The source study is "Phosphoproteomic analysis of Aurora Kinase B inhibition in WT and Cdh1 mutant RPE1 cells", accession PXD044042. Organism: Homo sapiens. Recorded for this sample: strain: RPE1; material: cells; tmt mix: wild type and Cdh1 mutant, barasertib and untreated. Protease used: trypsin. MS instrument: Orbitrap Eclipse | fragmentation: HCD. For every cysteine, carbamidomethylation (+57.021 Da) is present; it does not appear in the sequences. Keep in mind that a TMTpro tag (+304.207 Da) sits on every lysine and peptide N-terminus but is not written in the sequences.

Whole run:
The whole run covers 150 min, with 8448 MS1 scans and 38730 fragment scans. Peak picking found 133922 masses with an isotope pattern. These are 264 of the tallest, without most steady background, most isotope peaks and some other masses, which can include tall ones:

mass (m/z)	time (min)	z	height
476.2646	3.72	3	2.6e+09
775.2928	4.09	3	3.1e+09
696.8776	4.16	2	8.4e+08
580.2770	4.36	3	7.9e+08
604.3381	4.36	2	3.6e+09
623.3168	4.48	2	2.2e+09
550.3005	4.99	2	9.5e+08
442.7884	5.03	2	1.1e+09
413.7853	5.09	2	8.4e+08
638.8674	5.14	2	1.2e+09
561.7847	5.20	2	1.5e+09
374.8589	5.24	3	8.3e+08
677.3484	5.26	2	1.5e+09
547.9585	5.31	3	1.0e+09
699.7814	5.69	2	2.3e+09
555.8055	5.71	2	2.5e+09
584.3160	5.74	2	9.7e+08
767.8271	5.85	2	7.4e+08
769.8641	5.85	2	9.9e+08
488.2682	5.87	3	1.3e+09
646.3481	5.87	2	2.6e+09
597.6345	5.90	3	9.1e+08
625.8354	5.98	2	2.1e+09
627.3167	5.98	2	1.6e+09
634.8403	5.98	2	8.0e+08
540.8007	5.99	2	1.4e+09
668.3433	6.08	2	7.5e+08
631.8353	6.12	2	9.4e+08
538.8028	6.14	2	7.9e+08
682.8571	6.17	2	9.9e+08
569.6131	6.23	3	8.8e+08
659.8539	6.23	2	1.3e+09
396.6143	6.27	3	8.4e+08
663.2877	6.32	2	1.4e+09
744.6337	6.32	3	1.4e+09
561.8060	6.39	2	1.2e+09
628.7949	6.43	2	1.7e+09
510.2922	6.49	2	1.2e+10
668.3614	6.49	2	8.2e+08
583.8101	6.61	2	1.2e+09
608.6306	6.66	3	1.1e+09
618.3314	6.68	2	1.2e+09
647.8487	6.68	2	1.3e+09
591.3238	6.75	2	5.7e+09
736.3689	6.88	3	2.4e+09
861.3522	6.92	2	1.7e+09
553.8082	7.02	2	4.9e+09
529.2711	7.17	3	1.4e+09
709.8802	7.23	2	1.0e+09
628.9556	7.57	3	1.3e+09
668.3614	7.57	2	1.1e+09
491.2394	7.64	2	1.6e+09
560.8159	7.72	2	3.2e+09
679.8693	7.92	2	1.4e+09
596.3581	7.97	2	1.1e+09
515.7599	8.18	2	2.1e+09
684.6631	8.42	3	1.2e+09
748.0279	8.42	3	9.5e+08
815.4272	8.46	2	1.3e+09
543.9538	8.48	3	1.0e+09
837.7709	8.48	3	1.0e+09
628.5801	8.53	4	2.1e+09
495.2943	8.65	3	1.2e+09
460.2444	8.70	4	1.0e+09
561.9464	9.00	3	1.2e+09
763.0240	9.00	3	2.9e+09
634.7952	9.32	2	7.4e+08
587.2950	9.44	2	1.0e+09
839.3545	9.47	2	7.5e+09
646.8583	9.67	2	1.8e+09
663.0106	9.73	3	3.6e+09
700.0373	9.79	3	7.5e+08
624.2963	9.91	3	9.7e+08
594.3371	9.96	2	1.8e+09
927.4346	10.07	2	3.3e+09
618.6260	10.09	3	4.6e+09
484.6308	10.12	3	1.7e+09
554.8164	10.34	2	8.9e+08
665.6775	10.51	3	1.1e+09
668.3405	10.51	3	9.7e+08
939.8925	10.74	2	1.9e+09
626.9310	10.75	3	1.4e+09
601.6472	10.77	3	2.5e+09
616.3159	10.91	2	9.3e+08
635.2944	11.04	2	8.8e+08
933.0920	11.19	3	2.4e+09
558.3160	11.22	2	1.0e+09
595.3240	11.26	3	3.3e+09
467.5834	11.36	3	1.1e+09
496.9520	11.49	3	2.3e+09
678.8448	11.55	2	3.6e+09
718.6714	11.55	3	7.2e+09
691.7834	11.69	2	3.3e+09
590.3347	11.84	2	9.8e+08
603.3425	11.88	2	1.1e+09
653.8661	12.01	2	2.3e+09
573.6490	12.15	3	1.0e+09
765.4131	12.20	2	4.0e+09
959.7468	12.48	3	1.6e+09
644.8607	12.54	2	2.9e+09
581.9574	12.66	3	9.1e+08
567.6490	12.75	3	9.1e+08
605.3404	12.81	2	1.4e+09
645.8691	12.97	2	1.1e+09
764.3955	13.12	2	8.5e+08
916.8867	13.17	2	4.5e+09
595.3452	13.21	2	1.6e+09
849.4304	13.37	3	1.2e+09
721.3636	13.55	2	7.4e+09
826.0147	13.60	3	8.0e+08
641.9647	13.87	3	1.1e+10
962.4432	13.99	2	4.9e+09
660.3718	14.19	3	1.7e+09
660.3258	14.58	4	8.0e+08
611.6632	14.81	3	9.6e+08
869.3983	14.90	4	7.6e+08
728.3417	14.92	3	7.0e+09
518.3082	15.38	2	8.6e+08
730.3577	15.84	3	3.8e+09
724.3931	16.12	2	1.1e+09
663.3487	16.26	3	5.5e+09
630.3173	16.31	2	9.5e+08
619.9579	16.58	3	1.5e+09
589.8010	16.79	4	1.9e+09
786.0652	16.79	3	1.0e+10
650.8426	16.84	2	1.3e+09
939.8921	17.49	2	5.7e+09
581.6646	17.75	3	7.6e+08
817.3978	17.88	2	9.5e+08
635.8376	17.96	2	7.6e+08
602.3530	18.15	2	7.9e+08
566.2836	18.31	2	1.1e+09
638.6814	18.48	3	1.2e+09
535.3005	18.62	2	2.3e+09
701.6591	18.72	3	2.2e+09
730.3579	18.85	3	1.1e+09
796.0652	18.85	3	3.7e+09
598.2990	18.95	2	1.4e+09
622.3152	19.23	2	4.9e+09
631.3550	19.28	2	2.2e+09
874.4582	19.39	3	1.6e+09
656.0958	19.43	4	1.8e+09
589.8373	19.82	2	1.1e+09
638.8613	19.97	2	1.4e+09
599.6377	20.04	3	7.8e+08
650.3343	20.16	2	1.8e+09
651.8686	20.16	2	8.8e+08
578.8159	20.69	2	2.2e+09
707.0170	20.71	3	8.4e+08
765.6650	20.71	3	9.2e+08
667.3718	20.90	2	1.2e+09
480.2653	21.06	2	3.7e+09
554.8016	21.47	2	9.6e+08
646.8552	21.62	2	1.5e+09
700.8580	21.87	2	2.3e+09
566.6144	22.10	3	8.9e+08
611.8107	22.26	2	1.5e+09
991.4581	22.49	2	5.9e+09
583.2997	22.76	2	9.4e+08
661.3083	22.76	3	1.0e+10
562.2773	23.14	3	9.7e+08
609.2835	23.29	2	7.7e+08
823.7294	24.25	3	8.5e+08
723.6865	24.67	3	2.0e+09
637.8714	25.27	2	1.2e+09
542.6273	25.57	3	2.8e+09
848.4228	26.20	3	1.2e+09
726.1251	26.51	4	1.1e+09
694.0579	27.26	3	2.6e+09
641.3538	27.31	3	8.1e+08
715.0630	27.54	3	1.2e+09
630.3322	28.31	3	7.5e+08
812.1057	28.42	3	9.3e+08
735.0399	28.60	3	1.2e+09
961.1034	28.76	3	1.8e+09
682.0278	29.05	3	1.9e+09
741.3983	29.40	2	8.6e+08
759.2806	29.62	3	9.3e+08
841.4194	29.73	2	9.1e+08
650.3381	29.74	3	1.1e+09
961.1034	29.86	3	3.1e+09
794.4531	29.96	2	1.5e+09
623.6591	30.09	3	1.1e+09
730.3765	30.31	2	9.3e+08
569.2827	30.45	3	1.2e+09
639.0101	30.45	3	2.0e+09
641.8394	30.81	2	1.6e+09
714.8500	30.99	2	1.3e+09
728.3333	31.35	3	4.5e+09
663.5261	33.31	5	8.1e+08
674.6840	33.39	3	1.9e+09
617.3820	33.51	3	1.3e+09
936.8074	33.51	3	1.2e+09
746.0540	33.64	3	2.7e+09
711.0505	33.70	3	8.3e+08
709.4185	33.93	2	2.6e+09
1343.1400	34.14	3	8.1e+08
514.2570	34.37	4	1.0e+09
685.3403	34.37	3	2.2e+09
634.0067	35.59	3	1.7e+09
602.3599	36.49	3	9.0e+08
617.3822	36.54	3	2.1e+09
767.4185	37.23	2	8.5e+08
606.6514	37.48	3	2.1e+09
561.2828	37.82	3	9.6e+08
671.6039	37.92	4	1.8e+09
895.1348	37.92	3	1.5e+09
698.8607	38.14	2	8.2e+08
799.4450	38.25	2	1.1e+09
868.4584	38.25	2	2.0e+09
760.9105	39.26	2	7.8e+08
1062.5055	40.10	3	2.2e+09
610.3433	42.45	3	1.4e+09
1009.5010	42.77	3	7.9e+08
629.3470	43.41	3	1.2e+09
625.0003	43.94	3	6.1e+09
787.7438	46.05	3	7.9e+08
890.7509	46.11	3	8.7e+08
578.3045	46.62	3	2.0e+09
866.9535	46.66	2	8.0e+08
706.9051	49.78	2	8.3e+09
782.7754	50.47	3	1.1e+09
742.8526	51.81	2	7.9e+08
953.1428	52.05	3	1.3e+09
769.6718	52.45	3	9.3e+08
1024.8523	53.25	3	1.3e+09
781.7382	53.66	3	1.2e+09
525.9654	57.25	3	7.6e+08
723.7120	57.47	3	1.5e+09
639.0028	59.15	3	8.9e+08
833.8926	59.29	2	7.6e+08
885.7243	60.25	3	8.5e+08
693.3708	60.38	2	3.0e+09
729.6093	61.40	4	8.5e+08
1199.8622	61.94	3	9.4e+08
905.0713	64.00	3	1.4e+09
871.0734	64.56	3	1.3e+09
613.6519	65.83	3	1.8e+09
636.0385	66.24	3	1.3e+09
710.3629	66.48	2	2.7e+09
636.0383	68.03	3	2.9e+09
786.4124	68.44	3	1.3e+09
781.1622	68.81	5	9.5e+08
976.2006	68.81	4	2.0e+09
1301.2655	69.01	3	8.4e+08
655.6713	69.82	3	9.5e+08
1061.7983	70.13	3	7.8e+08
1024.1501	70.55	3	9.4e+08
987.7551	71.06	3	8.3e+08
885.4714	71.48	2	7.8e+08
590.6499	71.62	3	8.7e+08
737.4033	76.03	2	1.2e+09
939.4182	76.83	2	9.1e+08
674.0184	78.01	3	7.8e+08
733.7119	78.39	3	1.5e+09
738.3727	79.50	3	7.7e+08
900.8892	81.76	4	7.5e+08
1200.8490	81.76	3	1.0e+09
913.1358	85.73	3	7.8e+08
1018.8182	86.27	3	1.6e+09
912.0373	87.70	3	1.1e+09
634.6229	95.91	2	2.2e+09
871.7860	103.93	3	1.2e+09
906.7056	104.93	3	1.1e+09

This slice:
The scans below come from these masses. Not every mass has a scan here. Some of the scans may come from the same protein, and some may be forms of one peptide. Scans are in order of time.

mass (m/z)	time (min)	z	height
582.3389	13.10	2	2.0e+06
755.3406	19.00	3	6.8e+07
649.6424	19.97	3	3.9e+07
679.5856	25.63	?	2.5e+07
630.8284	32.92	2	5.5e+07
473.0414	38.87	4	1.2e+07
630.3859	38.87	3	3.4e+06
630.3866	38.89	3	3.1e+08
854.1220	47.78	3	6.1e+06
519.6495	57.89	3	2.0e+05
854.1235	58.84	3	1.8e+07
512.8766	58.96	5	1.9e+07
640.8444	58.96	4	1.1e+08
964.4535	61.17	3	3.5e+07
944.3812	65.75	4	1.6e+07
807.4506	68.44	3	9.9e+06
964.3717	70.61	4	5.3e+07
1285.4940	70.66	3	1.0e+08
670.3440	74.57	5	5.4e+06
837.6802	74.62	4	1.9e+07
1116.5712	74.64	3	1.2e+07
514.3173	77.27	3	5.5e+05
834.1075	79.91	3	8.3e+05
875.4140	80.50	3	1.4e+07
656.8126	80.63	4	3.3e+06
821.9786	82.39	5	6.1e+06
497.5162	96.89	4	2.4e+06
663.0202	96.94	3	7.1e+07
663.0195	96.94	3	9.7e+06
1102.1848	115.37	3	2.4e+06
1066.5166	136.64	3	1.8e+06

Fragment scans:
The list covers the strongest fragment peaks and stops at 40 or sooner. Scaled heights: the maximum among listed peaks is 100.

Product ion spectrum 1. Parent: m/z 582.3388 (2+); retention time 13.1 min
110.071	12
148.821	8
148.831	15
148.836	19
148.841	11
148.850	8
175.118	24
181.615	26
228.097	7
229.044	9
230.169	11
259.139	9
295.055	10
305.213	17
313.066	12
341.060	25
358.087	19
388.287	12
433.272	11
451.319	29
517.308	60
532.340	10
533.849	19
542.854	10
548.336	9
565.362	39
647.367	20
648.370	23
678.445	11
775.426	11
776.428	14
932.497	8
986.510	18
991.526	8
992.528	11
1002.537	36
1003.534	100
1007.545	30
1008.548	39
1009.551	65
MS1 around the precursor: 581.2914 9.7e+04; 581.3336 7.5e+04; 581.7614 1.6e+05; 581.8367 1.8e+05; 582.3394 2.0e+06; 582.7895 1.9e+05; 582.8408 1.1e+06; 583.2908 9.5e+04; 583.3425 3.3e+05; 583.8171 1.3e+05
Possible identities:
* GAVDQLTR | 75%
Peak annotations:
110.071	12	?
148.821	8	?
148.831	15	?
148.836	19	?
148.841	11	?
148.850	8	?
175.118	24	y1
181.615	26	?
228.097	7	?
229.044	9	?
230.169	11	?
259.139	9	y2-NH3
295.055	10	?
305.213	17	intact tag
313.066	12	?
341.060	25	?
358.087	19	?
388.287	12	?
433.272	11	b2
451.319	29	?
517.308	60	y4
532.340	10	b3
533.849	19	?
542.854	10	?
548.336	9	?
565.362	39	?
647.367	20	b4
648.370	23	?
678.445	11	?
775.426	11	b5
776.428	14	?
932.497	8	?
986.510	18	?
991.526	8	?
992.528	11	?
1002.537	36	?
1003.534	100	?
1007.545	30	?
1008.548	39	?
1009.551	65	?

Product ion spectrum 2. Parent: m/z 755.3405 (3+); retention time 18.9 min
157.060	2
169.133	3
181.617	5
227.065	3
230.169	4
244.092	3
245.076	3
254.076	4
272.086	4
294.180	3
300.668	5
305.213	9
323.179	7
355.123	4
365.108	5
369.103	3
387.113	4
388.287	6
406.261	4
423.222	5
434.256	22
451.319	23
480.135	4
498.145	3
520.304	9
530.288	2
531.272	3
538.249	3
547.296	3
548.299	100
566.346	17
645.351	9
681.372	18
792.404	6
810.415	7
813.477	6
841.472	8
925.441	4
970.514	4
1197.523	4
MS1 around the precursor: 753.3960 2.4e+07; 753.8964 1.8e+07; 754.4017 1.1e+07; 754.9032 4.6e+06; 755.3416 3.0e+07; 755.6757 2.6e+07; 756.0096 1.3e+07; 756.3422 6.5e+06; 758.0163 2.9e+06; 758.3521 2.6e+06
Possible identities:
* ENPPVEDS[Phospho]SDEDDK | 55%
* ENPPVEDSS[Phospho]DEDDK | 40%
Too few site-determining ions to place the modification firmly.
Peak annotations, assuming the first:
157.060	2	?
169.133	3	?
181.617	5	?
227.065	3	int(ED-H2O)
230.169	4	?
244.092	3	?
245.076	3	int(ED)
254.076	4	?
272.086	4	?
294.180	3	int(PPV)
300.668	5	?
305.213	9	intact tag
323.179	7	?
355.123	4	?
365.108	5	?
369.103	3	?
387.113	4	?
388.287	6	?
406.261	4	a1
423.222	5	int(PPVE)
434.256	22	b1
451.319	23	y1
480.135	4	?
498.145	3	?
520.304	9	a2
530.288	2	b2-H2O
531.272	3	b2-NH3
538.249	3	int(PPVED)
547.296	3	?
548.299	100	b2
566.346	17	y2
645.351	9	b3
681.372	18	y3
792.404	6	y4-H2O
810.415	7	y4
813.477	6	a5
841.472	8	b5
925.441	4	y5
970.514	4	b6
1197.523	4	?

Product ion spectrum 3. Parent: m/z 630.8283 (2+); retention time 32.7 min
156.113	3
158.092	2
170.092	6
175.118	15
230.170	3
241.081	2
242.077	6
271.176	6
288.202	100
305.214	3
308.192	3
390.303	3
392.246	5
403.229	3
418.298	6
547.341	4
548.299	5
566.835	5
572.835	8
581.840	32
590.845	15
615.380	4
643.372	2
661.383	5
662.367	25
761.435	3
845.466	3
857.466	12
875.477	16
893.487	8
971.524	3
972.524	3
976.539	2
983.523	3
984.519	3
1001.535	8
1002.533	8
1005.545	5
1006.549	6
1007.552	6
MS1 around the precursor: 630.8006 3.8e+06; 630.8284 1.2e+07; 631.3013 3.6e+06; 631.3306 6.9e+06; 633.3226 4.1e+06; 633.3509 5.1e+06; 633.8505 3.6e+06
Possible identities:
* SSS[Phospho]LVDIR | 60%
* SS[Phospho]SLVDIR | 35%
Too few site-determining ions to place the modification firmly.
Peak annotations, assuming the first:
156.113	3	?
158.092	2	y1-NH3
170.092	6	?
175.118	15	y1
230.170	3	?
241.081	2	?
242.077	6	?
271.176	6	y2-NH3
288.202	100	y2
305.214	3	intact tag
308.192	3	y5^2+
390.303	3	?
392.246	5	b1
403.229	3	y3
418.298	6	?
547.341	4	?
548.299	5	b3-H3PO4
566.835	5	?
572.835	8	?
581.840	32	prec-H3PO4^2+
590.845	15	?
615.380	4	y5
643.372	2	?
661.383	5	b4-H3PO4
662.367	25	?
761.435	3	?
845.466	3	?
857.466	12	?
875.477	16	b6-H3PO4
893.487	8	?
971.524	3	?
972.524	3	?
976.539	2	?
983.523	3	?
984.519	3	?
1001.535	8	?
1002.533	8	?
1005.545	5	?
1006.549	6	?
1007.552	6	?

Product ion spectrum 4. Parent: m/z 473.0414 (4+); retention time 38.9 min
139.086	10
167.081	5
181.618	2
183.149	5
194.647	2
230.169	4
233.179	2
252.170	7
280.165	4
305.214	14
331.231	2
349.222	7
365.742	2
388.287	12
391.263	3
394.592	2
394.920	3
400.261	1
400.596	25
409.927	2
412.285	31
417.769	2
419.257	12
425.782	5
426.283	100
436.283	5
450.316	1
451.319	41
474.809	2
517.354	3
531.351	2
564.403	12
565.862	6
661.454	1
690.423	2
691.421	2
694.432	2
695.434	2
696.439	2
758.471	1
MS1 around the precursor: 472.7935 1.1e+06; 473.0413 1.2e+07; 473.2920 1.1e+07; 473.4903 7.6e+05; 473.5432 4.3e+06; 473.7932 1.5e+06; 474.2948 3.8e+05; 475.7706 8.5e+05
Possible identities:
* NKPLS[Phospho]PIK | 99%
Peak annotations:
139.086	10	?
167.081	5	?
181.618	2	?
183.149	5	?
194.647	2	?
230.169	4	?
233.179	2	?
252.170	7	?
280.165	4	?
305.214	14	intact tag
331.231	2	y3^2+
349.222	7	?
365.742	2	y4-H3PO4^2+
388.287	12	?
391.263	3	a1
394.592	2	?
394.920	3	?
400.261	1	?
400.596	25	?
409.927	2	?
412.285	31	?
417.769	2	b2-NH3^2+
419.257	12	b1
425.782	5	?
426.283	100	b2^2+
436.283	5	?
450.316	1	?
451.319	41	y1
474.809	2	b3^2+
517.354	3	?
531.351	2	b4^2+
564.403	12	y2
565.862	6	b5-H3PO4^2+
661.454	1	y3
690.423	2	?
691.421	2	?
694.432	2	?
695.434	2	?
696.439	2	?
758.471	1	?

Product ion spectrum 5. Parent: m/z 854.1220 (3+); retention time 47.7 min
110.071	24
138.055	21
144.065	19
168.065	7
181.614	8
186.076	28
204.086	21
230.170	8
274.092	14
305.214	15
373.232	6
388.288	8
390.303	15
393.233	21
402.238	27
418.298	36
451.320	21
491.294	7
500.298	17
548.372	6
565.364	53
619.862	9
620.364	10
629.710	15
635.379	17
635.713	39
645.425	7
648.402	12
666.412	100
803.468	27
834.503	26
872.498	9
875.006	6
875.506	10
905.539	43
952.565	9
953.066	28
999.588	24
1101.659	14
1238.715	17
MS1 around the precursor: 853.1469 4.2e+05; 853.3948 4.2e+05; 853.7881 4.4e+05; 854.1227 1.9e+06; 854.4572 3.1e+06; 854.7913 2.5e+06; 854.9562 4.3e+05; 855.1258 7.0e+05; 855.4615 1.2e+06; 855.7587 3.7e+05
Possible identities:
* STT[Phospho]PPPAEPVSLPQEPPK | 50%
* ST[Phospho]TPPPAEPVSLPQEPPK | 5%
Too few site-determining ions to place the modification firmly.
Peak annotations, assuming the first:
110.071	24	?
138.055	21	?
144.065	19	?
168.065	7	?
181.614	8	?
186.076	28	?
204.086	21	?
230.170	8	?
274.092	14	?
305.214	15	intact tag
373.232	6	?
388.288	8	?
390.303	15	?
393.233	21	?
402.238	27	?
418.298	36	?
451.320	21	y1
491.294	7	?
500.298	17	y6^2+
548.372	6	y2
565.364	53	?
619.862	9	?
620.364	10	?
629.710	15	?
635.379	17	?
635.713	39	?
645.425	7	y3
648.402	12	?
666.412	100	?
803.468	27	?
834.503	26	?
872.498	9	?
875.006	6	?
875.506	10	?
905.539	43	?
952.565	9	?
953.066	28	?
999.588	24	y6
1101.659	14	?
1238.715	17	?

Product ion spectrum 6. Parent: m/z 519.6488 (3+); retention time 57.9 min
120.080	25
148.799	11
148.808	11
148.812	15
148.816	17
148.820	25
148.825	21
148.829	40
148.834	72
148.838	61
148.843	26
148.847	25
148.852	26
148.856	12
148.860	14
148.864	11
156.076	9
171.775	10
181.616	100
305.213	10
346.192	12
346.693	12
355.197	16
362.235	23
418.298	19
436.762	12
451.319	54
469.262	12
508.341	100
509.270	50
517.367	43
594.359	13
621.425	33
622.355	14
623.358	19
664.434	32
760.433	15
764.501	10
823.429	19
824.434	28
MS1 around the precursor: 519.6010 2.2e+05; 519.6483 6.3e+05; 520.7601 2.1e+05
Possible identities:
* GM[Oxidation]ISNLLGK | 99%
Peak annotations:
120.080	25	?
148.799	11	?
148.808	11	?
148.812	15	?
148.816	17	?
148.820	25	?
148.825	21	?
148.829	40	?
148.834	72	?
148.838	61	?
148.843	26	?
148.847	25	?
148.852	26	?
148.856	12	?
148.860	14	?
148.864	11	?
156.076	9	?
171.775	10	?
181.616	100	?
305.213	10	intact tag
346.192	12	?
346.693	12	?
355.197	16	?
362.235	23	b1
418.298	19	?
436.762	12	?
451.319	54	y1
469.262	12	?
508.341	100	y2
509.270	50	b2
517.367	43	?
594.359	13	a3
621.425	33	y3
622.355	14	b3
623.358	19	?
664.434	32	?
760.433	15	?
764.501	10	?
823.429	19	b5
824.434	28	?

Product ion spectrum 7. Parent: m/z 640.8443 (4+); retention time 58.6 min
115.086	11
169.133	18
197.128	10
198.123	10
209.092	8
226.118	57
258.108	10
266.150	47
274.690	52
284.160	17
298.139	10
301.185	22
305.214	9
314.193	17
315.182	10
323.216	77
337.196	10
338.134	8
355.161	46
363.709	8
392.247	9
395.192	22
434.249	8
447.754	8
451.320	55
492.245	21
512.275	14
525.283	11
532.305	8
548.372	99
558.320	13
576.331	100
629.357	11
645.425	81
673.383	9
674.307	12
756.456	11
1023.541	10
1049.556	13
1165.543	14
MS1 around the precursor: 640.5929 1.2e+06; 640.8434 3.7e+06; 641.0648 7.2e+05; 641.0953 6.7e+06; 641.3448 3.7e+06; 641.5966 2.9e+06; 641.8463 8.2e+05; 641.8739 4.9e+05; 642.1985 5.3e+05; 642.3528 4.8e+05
Possible identities:
* STT[Phospho]PPPAEPVSLPQEPPK | 50%
* ST[Phospho]TPPPAEPVSLPQEPPK | 40%
Too few site-determining ions to place the modification firmly.
Peak annotations, assuming the first:
115.086	11	?
169.133	18	int(PV-CO)
197.128	10	int(PV)
198.123	10	int(PQ-CO)
209.092	8	?
226.118	57	int(PQ)
258.108	10	int(QE)
266.150	47	int(PPA)
274.690	52	y2^2+
284.160	17	int(PVS)
298.139	10	int(PAE)
301.185	22	?
305.214	9	intact tag
314.193	17	?
315.182	10	?
323.216	77	y3^2+
337.196	10	?
338.134	8	?
355.161	46	int(PQE)
363.709	8	?
392.247	9	b1
395.192	22	int(PPAE)
434.249	8	?
447.754	8	?
451.320	55	y1
492.245	21	int(PPPAE)
512.275	14	?
525.283	11	?
532.305	8	?
548.372	99	y2
558.320	13	?
576.331	100	b3-H3PO4
629.357	11	?
645.425	81	y3
673.383	9	b4-H3PO4
674.307	12	b3
756.456	11	y4-H2O
1023.541	10	?
1049.556	13	?
1165.543	14	b8

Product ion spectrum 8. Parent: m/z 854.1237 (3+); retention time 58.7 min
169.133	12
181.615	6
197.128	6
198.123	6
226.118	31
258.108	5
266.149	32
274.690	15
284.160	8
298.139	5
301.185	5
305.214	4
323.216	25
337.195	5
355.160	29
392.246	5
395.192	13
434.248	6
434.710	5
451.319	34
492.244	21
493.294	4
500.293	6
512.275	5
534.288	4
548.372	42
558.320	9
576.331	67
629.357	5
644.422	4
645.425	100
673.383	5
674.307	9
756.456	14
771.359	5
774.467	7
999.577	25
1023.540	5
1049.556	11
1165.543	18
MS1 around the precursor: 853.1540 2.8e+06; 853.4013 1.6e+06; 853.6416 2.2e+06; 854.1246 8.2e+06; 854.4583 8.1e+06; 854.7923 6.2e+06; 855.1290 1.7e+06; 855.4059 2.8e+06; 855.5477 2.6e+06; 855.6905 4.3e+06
Possible identities:
* STT[Phospho]PPPAEPVSLPQEPPK | 95%
Peak annotations:
169.133	12	int(PV-CO)
181.615	6	?
197.128	6	int(PV)
198.123	6	int(PQ-CO)
226.118	31	int(PQ)
258.108	5	int(QE)
266.149	32	int(PPA)
274.690	15	y2^2+
284.160	8	int(PVS)
298.139	5	int(PAE)
301.185	5	?
305.214	4	intact tag
323.216	25	y3^2+
337.195	5	?
355.160	29	int(PQE)
392.246	5	b1
395.192	13	int(PPAE)
434.248	6	?
434.710	5	?
451.319	34	y1
492.244	21	int(PPPAE)
493.294	4	b2
500.293	6	y6^2+
512.275	5	?
534.288	4	?
548.372	42	y2
558.320	9	?
576.331	67	b3-H3PO4
629.357	5	?
644.422	4	?
645.425	100	y3
673.383	5	b4-H3PO4
674.307	9	b3
756.456	14	y4-H2O
771.359	5	b4
774.467	7	y4
999.577	25	y6
1023.540	5	?
1049.556	11	?
1165.543	18	b8

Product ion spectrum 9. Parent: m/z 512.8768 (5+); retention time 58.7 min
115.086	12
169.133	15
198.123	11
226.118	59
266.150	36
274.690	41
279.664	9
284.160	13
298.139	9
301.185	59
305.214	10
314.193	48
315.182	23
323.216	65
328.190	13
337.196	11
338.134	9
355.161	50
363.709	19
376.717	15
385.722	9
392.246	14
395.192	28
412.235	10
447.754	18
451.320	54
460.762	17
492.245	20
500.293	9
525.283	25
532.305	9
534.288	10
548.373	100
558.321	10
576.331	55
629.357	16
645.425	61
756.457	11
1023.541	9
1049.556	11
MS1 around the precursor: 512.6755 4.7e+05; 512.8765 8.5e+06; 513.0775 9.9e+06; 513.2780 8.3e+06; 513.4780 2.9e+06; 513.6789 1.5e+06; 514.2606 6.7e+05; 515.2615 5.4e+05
The same neutral mass as scan 8, at another charge and at about the same time. Recurring here: that scan's b1, y1, y2, y2^2+, y3, y3^2+ and y6^2+.
Possible identities:
* STT[Phospho]PPPAEPVSLPQEPPK | 70%
* ST[Phospho]TPPPAEPVSLPQEPPK | 20%
Too few site-determining ions to place the modification firmly.
Peak annotations, assuming the first:
115.086	12	?
169.133	15	?
198.123	11	int(PQ-CO)
226.118	59	int(PQ)
266.150	36	int(PPA)
274.690	41	y2^2+
279.664	9	?
284.160	13	int(PVS)
298.139	9	int(PAE)
301.185	59	?
305.214	10	intact tag
314.193	48	?
315.182	23	?
323.216	65	y3^2+
328.190	13	?
337.196	11	?
338.134	9	?
355.161	50	int(PQE)
363.709	19	?
376.717	15	?
385.722	9	?
392.246	14	b1
395.192	28	int(PPAE)
412.235	10	?
447.754	18	?
451.320	54	y1
460.762	17	?
492.245	20	int(PPPAE)
500.293	9	y6^2+
525.283	25	?
532.305	9	?
534.288	10	?
548.373	100	y2
558.321	10	?
576.331	55	b3-H3PO4
629.357	16	?
645.425	61	y3
756.457	11	y4-H2O
1023.541	9	?
1049.556	11	?

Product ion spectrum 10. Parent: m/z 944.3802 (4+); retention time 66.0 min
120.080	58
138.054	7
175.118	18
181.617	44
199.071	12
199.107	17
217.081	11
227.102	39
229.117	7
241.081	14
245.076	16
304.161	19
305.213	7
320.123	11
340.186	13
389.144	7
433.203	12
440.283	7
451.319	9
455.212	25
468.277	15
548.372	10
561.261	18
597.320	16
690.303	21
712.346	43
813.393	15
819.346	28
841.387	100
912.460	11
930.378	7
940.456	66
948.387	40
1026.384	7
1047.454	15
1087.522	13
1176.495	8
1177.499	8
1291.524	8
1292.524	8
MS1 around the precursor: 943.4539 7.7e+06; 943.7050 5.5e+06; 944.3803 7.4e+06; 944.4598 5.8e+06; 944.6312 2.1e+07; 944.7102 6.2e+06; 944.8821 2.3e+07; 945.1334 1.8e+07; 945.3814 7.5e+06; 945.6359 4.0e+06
Possible identities:
* YEDEVFGDS[Phospho]EPELDEESEDEVEEEQEER | 60%
* YEDEVFGDSEPELDEES[Phospho]EDEVEEEQEER | 35%
Too few site-determining ions to place the modification firmly.
Peak annotations, assuming the first:
120.080	58	imm. F
138.054	7	?
175.118	18	y1
181.617	44	?
199.071	12	int(ES-H2O)
199.107	17	int(EP-CO)
217.081	11	int(ES)
227.102	39	int(EP)
229.117	7	int(EV)
241.081	14	?
245.076	16	int(ED)
304.161	19	y2
305.213	7	intact tag
320.123	11	int(FGD)
340.186	13	int(PEL)
389.144	7	?
433.203	12	y3
440.283	7	a1
451.319	9	?
455.212	25	int(PELD)
468.277	15	b1
548.372	10	?
561.261	18	y4
597.320	16	b2
690.303	21	y5
712.346	43	b3
813.393	15	a4
819.346	28	y6
841.387	100	b4
912.460	11	a5
930.378	7	y7-H2O
940.456	66	b5
948.387	40	y7
1026.384	7	?
1047.454	15	y8
1087.522	13	b6
1176.495	8	y9
1177.499	8	y9 isotope
1291.524	8	y10
1292.524	8	y10 isotope

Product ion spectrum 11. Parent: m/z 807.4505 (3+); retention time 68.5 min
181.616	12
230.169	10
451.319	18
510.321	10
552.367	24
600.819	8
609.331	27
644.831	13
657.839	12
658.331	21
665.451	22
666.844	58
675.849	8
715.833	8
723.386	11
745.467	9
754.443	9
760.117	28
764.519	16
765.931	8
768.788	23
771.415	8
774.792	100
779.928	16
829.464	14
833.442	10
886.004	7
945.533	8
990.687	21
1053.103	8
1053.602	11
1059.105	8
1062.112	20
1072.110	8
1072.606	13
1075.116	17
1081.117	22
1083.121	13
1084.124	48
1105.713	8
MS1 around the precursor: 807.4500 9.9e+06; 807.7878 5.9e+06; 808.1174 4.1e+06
Possible identities:
* S[Phospho]TSRDRLDDIIVLTK | 55%
* STS[Phospho]RDRLDDIIVLTK | 25%
* ST[Phospho]SRDRLDDIIVLTK | 20%
Too few site-determining ions to place the modification firmly.
Peak annotations, assuming the first:
181.616	12	?
230.169	10	?
451.319	18	y1
510.321	10	?
552.367	24	y2
600.819	8	?
609.331	27	b8-H3PO4^2+
644.831	13	?
657.839	12	?
658.331	21	?
665.451	22	y3
666.844	58	b9-H3PO4^2+
675.849	8	?
715.833	8	b9^2+
723.386	11	b10-H3PO4^2+
745.467	9	y10^2+
754.443	9	?
760.117	28	?
764.519	16	y4
765.931	8	?
768.788	23	?
771.415	8	?
774.792	100	prec-H3PO4^3+
779.928	16	b11-H3PO4^2+
829.464	14	b12-H3PO4^2+
833.442	10	b5-H3PO4
886.004	7	b13-H3PO4^2+
945.533	8	?
990.687	21	y6
1053.103	8	?
1053.602	11	?
1059.105	8	?
1062.112	20	?
1072.110	8	?
1072.606	13	?
1075.116	17	?
1081.117	22	?
1083.121	13	?
1084.124	48	?
1105.713	8	y7

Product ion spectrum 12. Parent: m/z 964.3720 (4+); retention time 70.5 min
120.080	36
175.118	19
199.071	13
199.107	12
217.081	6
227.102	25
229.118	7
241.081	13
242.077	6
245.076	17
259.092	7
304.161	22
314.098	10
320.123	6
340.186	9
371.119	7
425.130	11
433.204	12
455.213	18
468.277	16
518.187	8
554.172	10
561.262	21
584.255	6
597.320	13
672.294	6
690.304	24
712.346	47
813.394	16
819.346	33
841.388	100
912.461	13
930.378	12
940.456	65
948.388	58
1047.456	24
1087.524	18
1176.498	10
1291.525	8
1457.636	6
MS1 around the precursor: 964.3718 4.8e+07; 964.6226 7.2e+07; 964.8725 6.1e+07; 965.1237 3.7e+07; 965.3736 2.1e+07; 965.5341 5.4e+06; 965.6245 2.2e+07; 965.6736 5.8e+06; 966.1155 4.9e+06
Possible identities:
* YEDEVFGDS[Phospho]EPELDEES[Phospho]EDEVEEEQEER | 99%
Peak annotations:
120.080	36	imm. F
175.118	19	y1
199.071	13	?
199.107	12	int(EP-CO)
217.081	6	int(ED-CO)
227.102	25	int(EP)
229.118	7	int(EV)
241.081	13	int(EE-H2O)
242.077	6	?
245.076	17	int(ED)
259.092	7	int(EE)
304.161	22	y2
314.098	10	?
320.123	6	int(FGD)
340.186	9	int(PEL)
371.119	7	?
425.130	11	?
433.204	12	y3
455.213	18	int(PELD)
468.277	16	b1
518.187	8	?
554.172	10	?
561.262	21	y4
584.255	6	int(PELDE)
597.320	13	b2
672.294	6	y5-H2O
690.304	24	y5
712.346	47	b3
813.394	16	a4
819.346	33	y6
841.388	100	b4
912.461	13	a5
930.378	12	y7-H2O
940.456	65	b5
948.388	58	y7
1047.456	24	y8
1087.524	18	b6
1176.498	10	y9
1291.525	8	y10
1457.636	6	b10-H3PO4

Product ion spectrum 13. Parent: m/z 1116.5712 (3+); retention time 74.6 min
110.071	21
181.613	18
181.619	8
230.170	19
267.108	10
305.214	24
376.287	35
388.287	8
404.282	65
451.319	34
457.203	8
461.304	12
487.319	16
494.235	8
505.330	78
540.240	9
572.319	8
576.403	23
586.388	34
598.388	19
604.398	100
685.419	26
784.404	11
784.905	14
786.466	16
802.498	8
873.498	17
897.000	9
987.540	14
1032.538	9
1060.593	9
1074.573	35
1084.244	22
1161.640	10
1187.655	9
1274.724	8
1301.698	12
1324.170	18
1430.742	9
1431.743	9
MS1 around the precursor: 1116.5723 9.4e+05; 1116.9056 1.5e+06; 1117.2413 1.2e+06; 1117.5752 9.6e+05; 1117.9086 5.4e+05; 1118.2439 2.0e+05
Possible identities:
* VTVPTSGNTIES[Phospho]PLHENISNSTSFK | 98%
Peak annotations:
110.071	21	imm. H
181.613	18	?
181.619	8	?
230.170	19	?
267.108	10	int(HE)
305.214	24	intact tag
376.287	35	a1
388.287	8	?
404.282	65	b1
451.319	34	y1
457.203	8	int(PTSGN)
461.304	12	?
487.319	16	b2-H2O
494.235	8	int(LHEN)
505.330	78	b2
540.240	9	?
572.319	8	?
576.403	23	a3
586.388	34	b3-H2O
598.388	19	y2
604.398	100	b3
685.419	26	y3
784.404	11	y11^2+
784.905	14	y11^2+ isotope
786.466	16	y4
802.498	8	b5
873.498	17	y5
897.000	9	?
987.540	14	y6
1032.538	9	?
1060.593	9	b8
1074.573	35	y7
1084.244	22	?
1161.640	10	b9
1187.655	9	y8
1274.724	8	b10
1301.698	12	y9
1324.170	18	?
1430.742	9	y10
1431.743	9	y10 isotope

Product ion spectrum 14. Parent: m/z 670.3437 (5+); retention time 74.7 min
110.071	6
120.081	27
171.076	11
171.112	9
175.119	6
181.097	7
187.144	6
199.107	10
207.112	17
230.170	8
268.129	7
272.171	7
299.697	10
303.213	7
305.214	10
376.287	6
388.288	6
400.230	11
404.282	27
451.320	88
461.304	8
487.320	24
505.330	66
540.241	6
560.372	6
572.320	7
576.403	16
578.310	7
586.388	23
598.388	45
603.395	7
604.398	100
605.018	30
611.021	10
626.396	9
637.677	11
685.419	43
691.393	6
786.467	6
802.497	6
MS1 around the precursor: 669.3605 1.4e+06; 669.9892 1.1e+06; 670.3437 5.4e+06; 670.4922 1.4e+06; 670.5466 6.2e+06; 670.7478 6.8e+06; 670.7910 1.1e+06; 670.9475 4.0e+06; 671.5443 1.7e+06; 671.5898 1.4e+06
Possible identities:
* VTVPTS[Phospho]GNTIESPLHENISNSTSFK | 45%
* VTVPTSGNTIES[Phospho]PLHENISNSTSFK | 15%
* VTVPTSGNT[Phospho]IESPLHENISNSTSFK | 10%
* VTVPTSGNTIESPLHENIS[Phospho]NSTSFK | 5%
Too few site-determining ions to place the modification firmly.
Peak annotations, assuming the first:
110.071	6	imm. H
120.081	27	imm. F
171.076	11	?
171.112	9	int(PT-CO)
175.119	6	?
181.097	7	int(PT-H2O)
187.144	6	?
199.107	10	int(PT)
207.112	17	?
230.170	8	?
268.129	7	?
272.171	7	?
299.697	10	y2^2+
303.213	7	?
305.214	10	intact tag
376.287	6	a1
388.288	6	?
400.230	11	?
404.282	27	b1
451.320	88	y1
461.304	8	?
487.320	24	b2-H2O
505.330	66	b2
540.241	6	?
560.372	6	?
572.320	7	?
576.403	16	a3
578.310	7	?
586.388	23	b3-H2O
598.388	45	y2
603.395	7	?
604.398	100	b3
605.018	30	?
611.021	10	?
626.396	9	?
637.677	11	?
685.419	43	y3
691.393	6	?
786.467	6	y4
802.497	6	b5

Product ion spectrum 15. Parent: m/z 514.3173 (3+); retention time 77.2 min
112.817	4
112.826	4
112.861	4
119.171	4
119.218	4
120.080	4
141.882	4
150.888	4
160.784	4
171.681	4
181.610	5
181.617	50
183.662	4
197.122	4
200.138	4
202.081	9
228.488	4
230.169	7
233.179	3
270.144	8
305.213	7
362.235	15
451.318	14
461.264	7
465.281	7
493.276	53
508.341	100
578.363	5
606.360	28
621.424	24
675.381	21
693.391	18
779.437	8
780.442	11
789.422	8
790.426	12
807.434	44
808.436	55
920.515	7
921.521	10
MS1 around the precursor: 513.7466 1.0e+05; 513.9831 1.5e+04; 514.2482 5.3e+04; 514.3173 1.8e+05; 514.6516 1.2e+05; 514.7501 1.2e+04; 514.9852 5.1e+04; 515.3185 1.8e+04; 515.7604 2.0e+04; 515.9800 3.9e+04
Against scan 6, the neutral mass is about 15.99 Da lighter. The peaks in common include that scan's b1, y1, y2 and y3. Moved by the same mass: scan 6's b2 to 493.276, b3 to 606.360, b5 to 807.434.
Possible identities:
* GMISNLLGK | 99%
Peak annotations:
112.817	4	?
112.826	4	?
112.861	4	?
119.171	4	?
119.218	4	?
120.080	4	?
141.882	4	?
150.888	4	?
160.784	4	?
171.681	4	?
181.610	5	?
181.617	50	?
183.662	4	?
197.122	4	?
200.138	4	?
202.081	9	int(SN)
228.488	4	?
230.169	7	?
233.179	3	?
270.144	8	?
305.213	7	intact tag
362.235	15	b1
451.318	14	y1
461.264	7	?
465.281	7	a2
493.276	53	b2
508.341	100	y2
578.363	5	a3
606.360	28	b3
621.424	24	y3
675.381	21	b4-H2O
693.391	18	b4
779.437	8	a5
780.442	11	?
789.422	8	b5-H2O
790.426	12	?
807.434	44	b5
808.436	55	?
920.515	7	b6
921.521	10	?

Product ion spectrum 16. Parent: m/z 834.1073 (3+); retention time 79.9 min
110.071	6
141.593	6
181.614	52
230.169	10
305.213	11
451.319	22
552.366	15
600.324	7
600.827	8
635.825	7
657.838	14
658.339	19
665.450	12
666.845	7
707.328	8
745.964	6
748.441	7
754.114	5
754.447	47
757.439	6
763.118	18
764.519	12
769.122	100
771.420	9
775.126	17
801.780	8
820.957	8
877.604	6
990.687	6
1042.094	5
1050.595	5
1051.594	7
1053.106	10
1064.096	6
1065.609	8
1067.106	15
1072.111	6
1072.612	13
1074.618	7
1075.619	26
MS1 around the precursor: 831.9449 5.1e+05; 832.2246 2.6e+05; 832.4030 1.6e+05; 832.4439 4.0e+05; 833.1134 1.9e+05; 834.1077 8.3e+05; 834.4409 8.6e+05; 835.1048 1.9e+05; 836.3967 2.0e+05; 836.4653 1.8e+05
Possible identities:
* S[Phospho]TS[Phospho]RDRLDDIIVLTK | 45%
* S[Phospho]T[Phospho]SRDRLDDIIVLTK | 25%
* ST[Phospho]S[Phospho]RDRLDDIIVLTK | 20%
Too few site-determining ions to place the modification firmly.
Peak annotations, assuming the first:
110.071	6	?
141.593	6	?
181.614	52	?
230.169	10	?
305.213	11	intact tag
451.319	22	y1
552.366	15	y2
600.324	7	?
600.827	8	?
635.825	7	?
657.838	14	?
658.339	19	?
665.450	12	y3
666.845	7	?
707.328	8	?
745.964	6	?
748.441	7	?
754.114	5	?
754.447	47	?
757.439	6	?
763.118	18	?
764.519	12	y4
769.122	100	?
771.420	9	?
775.126	17	?
801.780	8	?
820.957	8	?
877.604	6	y5
990.687	6	y6
1042.094	5	?
1050.595	5	?
1051.594	7	?
1053.106	10	?
1064.096	6	?
1065.609	8	?
1067.106	15	?
1072.111	6	?
1072.612	13	?
1074.618	7	?
1075.619	26	?

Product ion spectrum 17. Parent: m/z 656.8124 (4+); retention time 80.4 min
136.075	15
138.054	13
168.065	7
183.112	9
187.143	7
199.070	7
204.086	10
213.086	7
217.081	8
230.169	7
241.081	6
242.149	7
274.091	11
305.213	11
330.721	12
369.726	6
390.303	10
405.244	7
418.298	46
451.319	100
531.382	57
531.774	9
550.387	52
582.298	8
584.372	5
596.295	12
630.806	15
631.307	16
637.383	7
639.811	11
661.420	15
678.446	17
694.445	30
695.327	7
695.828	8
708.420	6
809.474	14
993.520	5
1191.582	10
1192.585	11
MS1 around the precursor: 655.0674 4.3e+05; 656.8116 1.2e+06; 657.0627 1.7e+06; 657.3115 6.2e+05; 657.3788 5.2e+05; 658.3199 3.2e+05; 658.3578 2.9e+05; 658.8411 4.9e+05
Possible identities:
* IIYDS[Phospho]DS[Phospho]ESEETLQVK | 30%
* IIYDS[Phospho]DSES[Phospho]EETLQVK | 25%
* IIYDSDS[Phospho]ES[Phospho]EETLQVK | 15%
* IIYDS[Phospho]DSESEET[Phospho]LQVK | 10%
Too few site-determining ions to place the modification firmly.
Peak annotations, assuming the first:
136.075	15	imm. Y
138.054	13	?
168.065	7	?
183.112	9	?
187.143	7	?
199.070	7	int(ES-H2O)
204.086	10	?
213.086	7	?
217.081	8	int(ES)
230.169	7	?
241.081	6	?
242.149	7	int(LQ)
274.091	11	?
305.213	11	intact tag
330.721	12	?
369.726	6	?
390.303	10	a1
405.244	7	?
418.298	46	b1
451.319	100	y1
531.382	57	b2
531.774	9	?
550.387	52	y2
582.298	8	?
584.372	5	?
596.295	12	?
630.806	15	?
631.307	16	?
637.383	7	?
639.811	11	?
661.420	15	y3-NH3
678.446	17	y3
694.445	30	b3
695.327	7	?
695.828	8	?
708.420	6	?
809.474	14	b4
993.520	5	b6-H3PO4
1191.582	10	?
1192.585	11	?

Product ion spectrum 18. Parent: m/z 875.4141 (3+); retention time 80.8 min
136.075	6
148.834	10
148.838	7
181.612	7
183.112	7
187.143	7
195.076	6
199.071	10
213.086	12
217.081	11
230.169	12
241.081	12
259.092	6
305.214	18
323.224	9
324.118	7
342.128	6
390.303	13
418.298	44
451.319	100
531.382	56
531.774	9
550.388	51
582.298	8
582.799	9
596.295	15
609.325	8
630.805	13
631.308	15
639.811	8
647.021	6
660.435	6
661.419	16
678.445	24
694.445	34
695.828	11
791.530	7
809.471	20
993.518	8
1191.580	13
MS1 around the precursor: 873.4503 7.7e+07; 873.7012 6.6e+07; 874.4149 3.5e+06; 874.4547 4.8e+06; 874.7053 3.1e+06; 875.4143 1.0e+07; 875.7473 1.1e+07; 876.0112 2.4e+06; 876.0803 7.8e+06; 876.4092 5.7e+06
Possible identities:
* IIYDS[Phospho]DS[Phospho]ESEETLQVK | 35%
* IIYDS[Phospho]DSES[Phospho]EETLQVK | 30%
* IIYDS[Phospho]DSESEET[Phospho]LQVK | 15%
* IIYDSDS[Phospho]ES[Phospho]EETLQVK | 10%
Too few site-determining ions to place the modification firmly.
Peak annotations, assuming the first:
136.075	6	imm. Y
148.834	10	?
148.838	7	?
181.612	7	?
183.112	7	?
187.143	7	?
195.076	6	?
199.071	10	int(ES-H2O)
213.086	12	?
217.081	11	int(ES)
230.169	12	?
241.081	12	int(EE-H2O)
259.092	6	int(EE)
305.214	18	intact tag
323.224	9	?
324.118	7	?
342.128	6	?
390.303	13	a1
418.298	44	b1
451.319	100	y1
531.382	56	b2
531.774	9	?
550.388	51	y2
582.298	8	?
582.799	9	?
596.295	15	?
609.325	8	?
630.805	13	?
631.308	15	?
639.811	8	?
647.021	6	?
660.435	6	y3-H2O
661.419	16	y3-NH3
678.445	24	y3
694.445	34	b3
695.828	11	?
791.530	7	y4
809.471	20	b4
993.518	8	b6-H3PO4
1191.580	13	?

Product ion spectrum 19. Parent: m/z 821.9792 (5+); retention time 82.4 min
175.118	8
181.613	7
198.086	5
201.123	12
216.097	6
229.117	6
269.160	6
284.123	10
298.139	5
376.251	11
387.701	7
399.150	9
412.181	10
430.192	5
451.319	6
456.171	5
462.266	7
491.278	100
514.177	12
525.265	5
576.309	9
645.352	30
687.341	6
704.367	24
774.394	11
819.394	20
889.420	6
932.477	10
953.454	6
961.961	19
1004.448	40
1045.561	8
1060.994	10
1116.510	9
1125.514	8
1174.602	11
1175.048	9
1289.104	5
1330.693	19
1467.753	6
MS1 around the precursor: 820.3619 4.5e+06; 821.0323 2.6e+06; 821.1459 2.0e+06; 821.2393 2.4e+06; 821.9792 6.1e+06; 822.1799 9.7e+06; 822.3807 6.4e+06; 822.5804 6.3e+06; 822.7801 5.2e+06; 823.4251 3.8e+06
Possible identities:
* ADPGEDDLGGTVDIVES[Phospho]EPENDHGVELLDQNSSIR | 99%
Peak annotations:
175.118	8	y1
181.613	7	?
198.086	5	int(GGT-H2O)
201.123	12	int(TV)
216.097	6	int(GGT)
229.117	6	int(DL)
269.160	6	?
284.123	10	int(PGE)
298.139	5	?
376.251	11	b1
387.701	7	?
399.150	9	int(DPGE)
412.181	10	?
430.192	5	?
451.319	6	?
456.171	5	int(PEND)
462.266	7	y4
491.278	100	b2
514.177	12	int(PGEDD)
525.265	5	?
576.309	9	y5
645.352	30	b4
687.341	6	y6-NH3
704.367	24	y6
774.394	11	b5
819.394	20	y7
889.420	6	b6
932.477	10	y8
953.454	6	y17-NH3^2+
961.961	19	y17^2+
1004.448	40	b7
1045.561	8	y9
1060.994	10	y19-H3PO4^2+
1116.510	9	?
1125.514	8	y20-H3PO4^2+
1174.602	11	y10
1175.048	9	y21-H3PO4^2+
1289.104	5	y23-H3PO4^2+
1330.693	19	y12
1467.753	6	y13

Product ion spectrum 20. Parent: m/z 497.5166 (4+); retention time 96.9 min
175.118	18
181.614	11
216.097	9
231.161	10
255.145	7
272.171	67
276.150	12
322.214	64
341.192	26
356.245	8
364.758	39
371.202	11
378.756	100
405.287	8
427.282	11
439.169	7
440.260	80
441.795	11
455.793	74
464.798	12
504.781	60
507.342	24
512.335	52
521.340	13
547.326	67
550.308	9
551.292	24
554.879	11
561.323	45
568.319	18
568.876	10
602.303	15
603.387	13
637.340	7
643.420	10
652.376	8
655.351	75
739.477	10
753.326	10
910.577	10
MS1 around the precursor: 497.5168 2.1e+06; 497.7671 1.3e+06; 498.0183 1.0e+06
Possible identities:
* RLS[Phospho]LPGLLSQVS[Phospho]PR | 99%
Peak annotations:
175.118	18	y1
181.614	11	?
216.097	9	int(SQ)
231.161	10	b1^2+
255.145	7	y2-NH3
272.171	67	y2
276.150	12	?
322.214	64	b3-H3PO4^2+
341.192	26	y3-H3PO4
356.245	8	?
364.758	39	?
371.202	11	b3^2+
378.756	100	b4-H3PO4^2+
405.287	8	?
427.282	11	b5-H3PO4^2+
439.169	7	y3
440.260	80	y4-H3PO4
441.795	11	?
455.793	74	b6-H3PO4^2+
464.798	12	?
504.781	60	b6^2+
507.342	24	?
512.335	52	b7-H3PO4^2+
521.340	13	?
547.326	67	?
550.308	9	?
551.292	24	?
554.879	11	?
561.323	45	b7^2+
568.319	18	y5-H3PO4
568.876	10	b8-H3PO4^2+
602.303	15	?
603.387	13	?
637.340	7	?
643.420	10	b3-H3PO4
652.376	8	b9-H2O^2+
655.351	75	y6-H3PO4
739.477	10	?
753.326	10	y6
910.577	10	b6-H3PO4

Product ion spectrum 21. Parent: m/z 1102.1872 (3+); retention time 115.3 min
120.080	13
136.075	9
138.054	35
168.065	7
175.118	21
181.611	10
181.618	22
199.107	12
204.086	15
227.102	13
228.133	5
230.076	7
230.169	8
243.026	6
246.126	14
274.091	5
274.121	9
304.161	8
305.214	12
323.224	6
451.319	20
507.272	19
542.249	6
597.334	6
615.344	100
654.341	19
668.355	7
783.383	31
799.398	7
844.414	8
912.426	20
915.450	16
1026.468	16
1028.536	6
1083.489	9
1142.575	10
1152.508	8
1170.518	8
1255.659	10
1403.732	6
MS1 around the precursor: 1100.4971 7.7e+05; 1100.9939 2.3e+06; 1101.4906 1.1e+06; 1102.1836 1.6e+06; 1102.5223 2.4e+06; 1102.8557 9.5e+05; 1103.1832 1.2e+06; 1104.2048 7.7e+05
Possible identities:
* SDFEENGSMDNVCLFLNLANDPTIER | 99%
Peak annotations:
120.080	13	imm. F
136.075	9	?
138.054	35	?
168.065	7	?
175.118	21	y1
181.611	10	?
181.618	22	?
199.107	12	int(PT)
204.086	15	?
227.102	13	?
228.133	5	int(LN)
230.076	7	int(DN)
230.169	8	?
243.026	6	?
246.126	14	int(CL-CO)
274.091	5	?
274.121	9	int(CL)
304.161	8	y2
305.214	12	intact tag
323.224	6	?
451.319	20	?
507.272	19	b2
542.249	6	?
597.334	6	y5-H2O
615.344	100	y5
654.341	19	b3
668.355	7	?
783.383	31	b4
799.398	7	?
844.414	8	y7
912.426	20	b5
915.450	16	y8
1026.468	16	b6
1028.536	6	y9
1083.489	9	b7
1142.575	10	y10
1152.508	8	b8-H2O
1170.518	8	b8
1255.659	10	y11
1403.732	6	?

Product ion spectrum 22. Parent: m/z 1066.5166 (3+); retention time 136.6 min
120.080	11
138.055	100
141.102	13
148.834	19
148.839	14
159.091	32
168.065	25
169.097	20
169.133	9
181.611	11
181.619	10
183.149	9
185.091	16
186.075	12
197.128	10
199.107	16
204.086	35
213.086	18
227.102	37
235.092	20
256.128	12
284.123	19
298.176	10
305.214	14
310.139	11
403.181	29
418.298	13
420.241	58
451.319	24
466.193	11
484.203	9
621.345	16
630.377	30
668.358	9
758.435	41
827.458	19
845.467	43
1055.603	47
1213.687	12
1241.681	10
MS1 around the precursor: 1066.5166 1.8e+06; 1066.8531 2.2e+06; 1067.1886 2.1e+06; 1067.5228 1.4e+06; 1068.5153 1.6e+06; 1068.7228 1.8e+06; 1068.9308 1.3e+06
Possible identities:
* DPLQSPLWVTLGSSS[Phospho]PTESLTVDPASE | 35%
* DPLQSPLWVT[Phospho]LGSSSPTESLTVDPASE | 10%
* DPLQSPLWVTLGSSSPTES[Phospho]LTVDPASE | 10%
* DPLQSPLWVTLGSS[Phospho]SPTESLTVDPASE | 10%
Too few site-determining ions to place the modification firmly.
Peak annotations, assuming the first:
120.080	11	?
138.055	100	?
141.102	13	?
148.834	19	?
148.839	14	?
159.091	32	imm. W
168.065	25	?
169.097	20	?
169.133	9	?
181.611	11	?
181.619	10	?
183.149	9	?
185.091	16	?
186.075	12	?
197.128	10	?
199.107	16	?
204.086	35	?
213.086	18	?
227.102	37	?
235.092	20	y2
256.128	12	int(PAS)
284.123	19	int(DPA)
298.176	10	int(SPL)
305.214	14	intact tag
310.139	11	?
403.181	29	y4
418.298	13	?
420.241	58	b1
451.319	24	?
466.193	11	?
484.203	9	?
621.345	16	?
630.377	30	b3
668.358	9	?
758.435	41	b4
827.458	19	b5-H2O
845.467	43	b5
1055.603	47	b7
1213.687	12	a8
1241.681	10	b8

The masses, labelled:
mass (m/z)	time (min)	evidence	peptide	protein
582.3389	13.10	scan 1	GAVDQLTR (uncertain)	SERPINE1, if the peptide is right
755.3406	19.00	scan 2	ENPPVEDS[Phospho]SDEDDK (site uncertain)	STT3B
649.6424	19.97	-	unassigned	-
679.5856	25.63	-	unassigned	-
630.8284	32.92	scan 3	SSS[Phospho]LVDIR (site uncertain)	ALS2
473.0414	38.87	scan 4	NKPLS[Phospho]PIK	RFC1
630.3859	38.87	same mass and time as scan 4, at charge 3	NKPLS[Phospho]PIK	RFC1
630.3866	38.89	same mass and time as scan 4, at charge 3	NKPLS[Phospho]PIK	RFC1
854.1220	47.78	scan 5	STT[Phospho]PPPAEPVSLPQEPPK (only a guess)	G3BP2, if the peptide is right
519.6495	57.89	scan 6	GM[Oxidation]ISNLLGK	SERPINE1
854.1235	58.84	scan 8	STT[Phospho]PPPAEPVSLPQEPPK	G3BP2
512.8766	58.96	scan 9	STT[Phospho]PPPAEPVSLPQEPPK (site uncertain)	G3BP2
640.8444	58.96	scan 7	STT[Phospho]PPPAEPVSLPQEPPK (site uncertain)	G3BP2
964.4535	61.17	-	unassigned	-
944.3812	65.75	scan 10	YEDEVFGDS[Phospho]EPELDEESEDEVEEEQEER (site uncertain)	G3BP2
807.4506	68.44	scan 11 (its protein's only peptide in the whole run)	S[Phospho]TSRDRLDDIIVLTK (site uncertain)	LYSMD3 (rests on one peptide)
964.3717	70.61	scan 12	YEDEVFGDS[Phospho]EPELDEES[Phospho]EDEVEEEQEER	G3BP2
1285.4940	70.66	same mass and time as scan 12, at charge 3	YEDEVFGDS[Phospho]EPELDEES[Phospho]EDEVEEEQEER	G3BP2
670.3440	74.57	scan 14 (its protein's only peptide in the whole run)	VTVPTS[Phospho]GNTIESPLHENISNSTSFK (only a guess)	AGGF1, if the peptide is right (rests on one peptide)
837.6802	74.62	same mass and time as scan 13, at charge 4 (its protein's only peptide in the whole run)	VTVPTSGNTIES[Phospho]PLHENISNSTSFK	AGGF1 (rests on one peptide)
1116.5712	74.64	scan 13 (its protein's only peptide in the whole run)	VTVPTSGNTIES[Phospho]PLHENISNSTSFK	AGGF1 (rests on one peptide)
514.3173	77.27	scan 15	GMISNLLGK	SERPINE1
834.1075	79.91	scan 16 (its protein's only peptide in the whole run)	S[Phospho]TS[Phospho]RDRLDDIIVLTK (site uncertain)	LYSMD3 (rests on one peptide)
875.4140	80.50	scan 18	IIYDS[Phospho]DS[Phospho]ESEETLQVK (site uncertain)	RFC1
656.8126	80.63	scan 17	IIYDS[Phospho]DS[Phospho]ESEETLQVK (only a guess)	RFC1, if the peptide is right
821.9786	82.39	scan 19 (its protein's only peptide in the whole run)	ADPGEDDLGGTVDIVES[Phospho]EPENDHGVELLDQNSSIR	ZFY (or a close relative) (rests on one peptide)
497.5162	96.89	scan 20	RLS[Phospho]LPGLLSQVS[Phospho]PR	ALS2
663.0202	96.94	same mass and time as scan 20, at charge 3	RLS[Phospho]LPGLLSQVS[Phospho]PR	ALS2
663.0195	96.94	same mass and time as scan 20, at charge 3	RLS[Phospho]LPGLLSQVS[Phospho]PR	ALS2
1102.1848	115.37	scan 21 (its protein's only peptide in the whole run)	SDFEENGSMDNVCLFLNLANDPTIER	ATP6V1B2 (rests on one peptide)
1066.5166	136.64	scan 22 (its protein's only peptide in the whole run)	DPLQSPLWVTLGSSS[Phospho]PTESLTVDPASE (only a guess)	PGGHG, if the peptide is right (rests on one peptide)

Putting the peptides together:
- Scans 3 and 20: 2 peptides of Alsin (ALS2, Q96Q42). These scans cover residues 464-471 and 481-494 of its 1657 residues.
- Scans 4 and 18: 2 peptides of Replication factor C subunit 1 (RFC1, P35251). These scans cover residues 65-80 and 152-159 of its 1148 residues. Scan 17 may belong here too.
- Scans 7, 8, 9, 10 and 12: 2 peptides of Ras GTPase-activating protein-binding protein 2 (G3BP2, Q9UN86). These scans cover residues 133-160 and 225-242 of its 482 residues. Scan 5 may belong here too.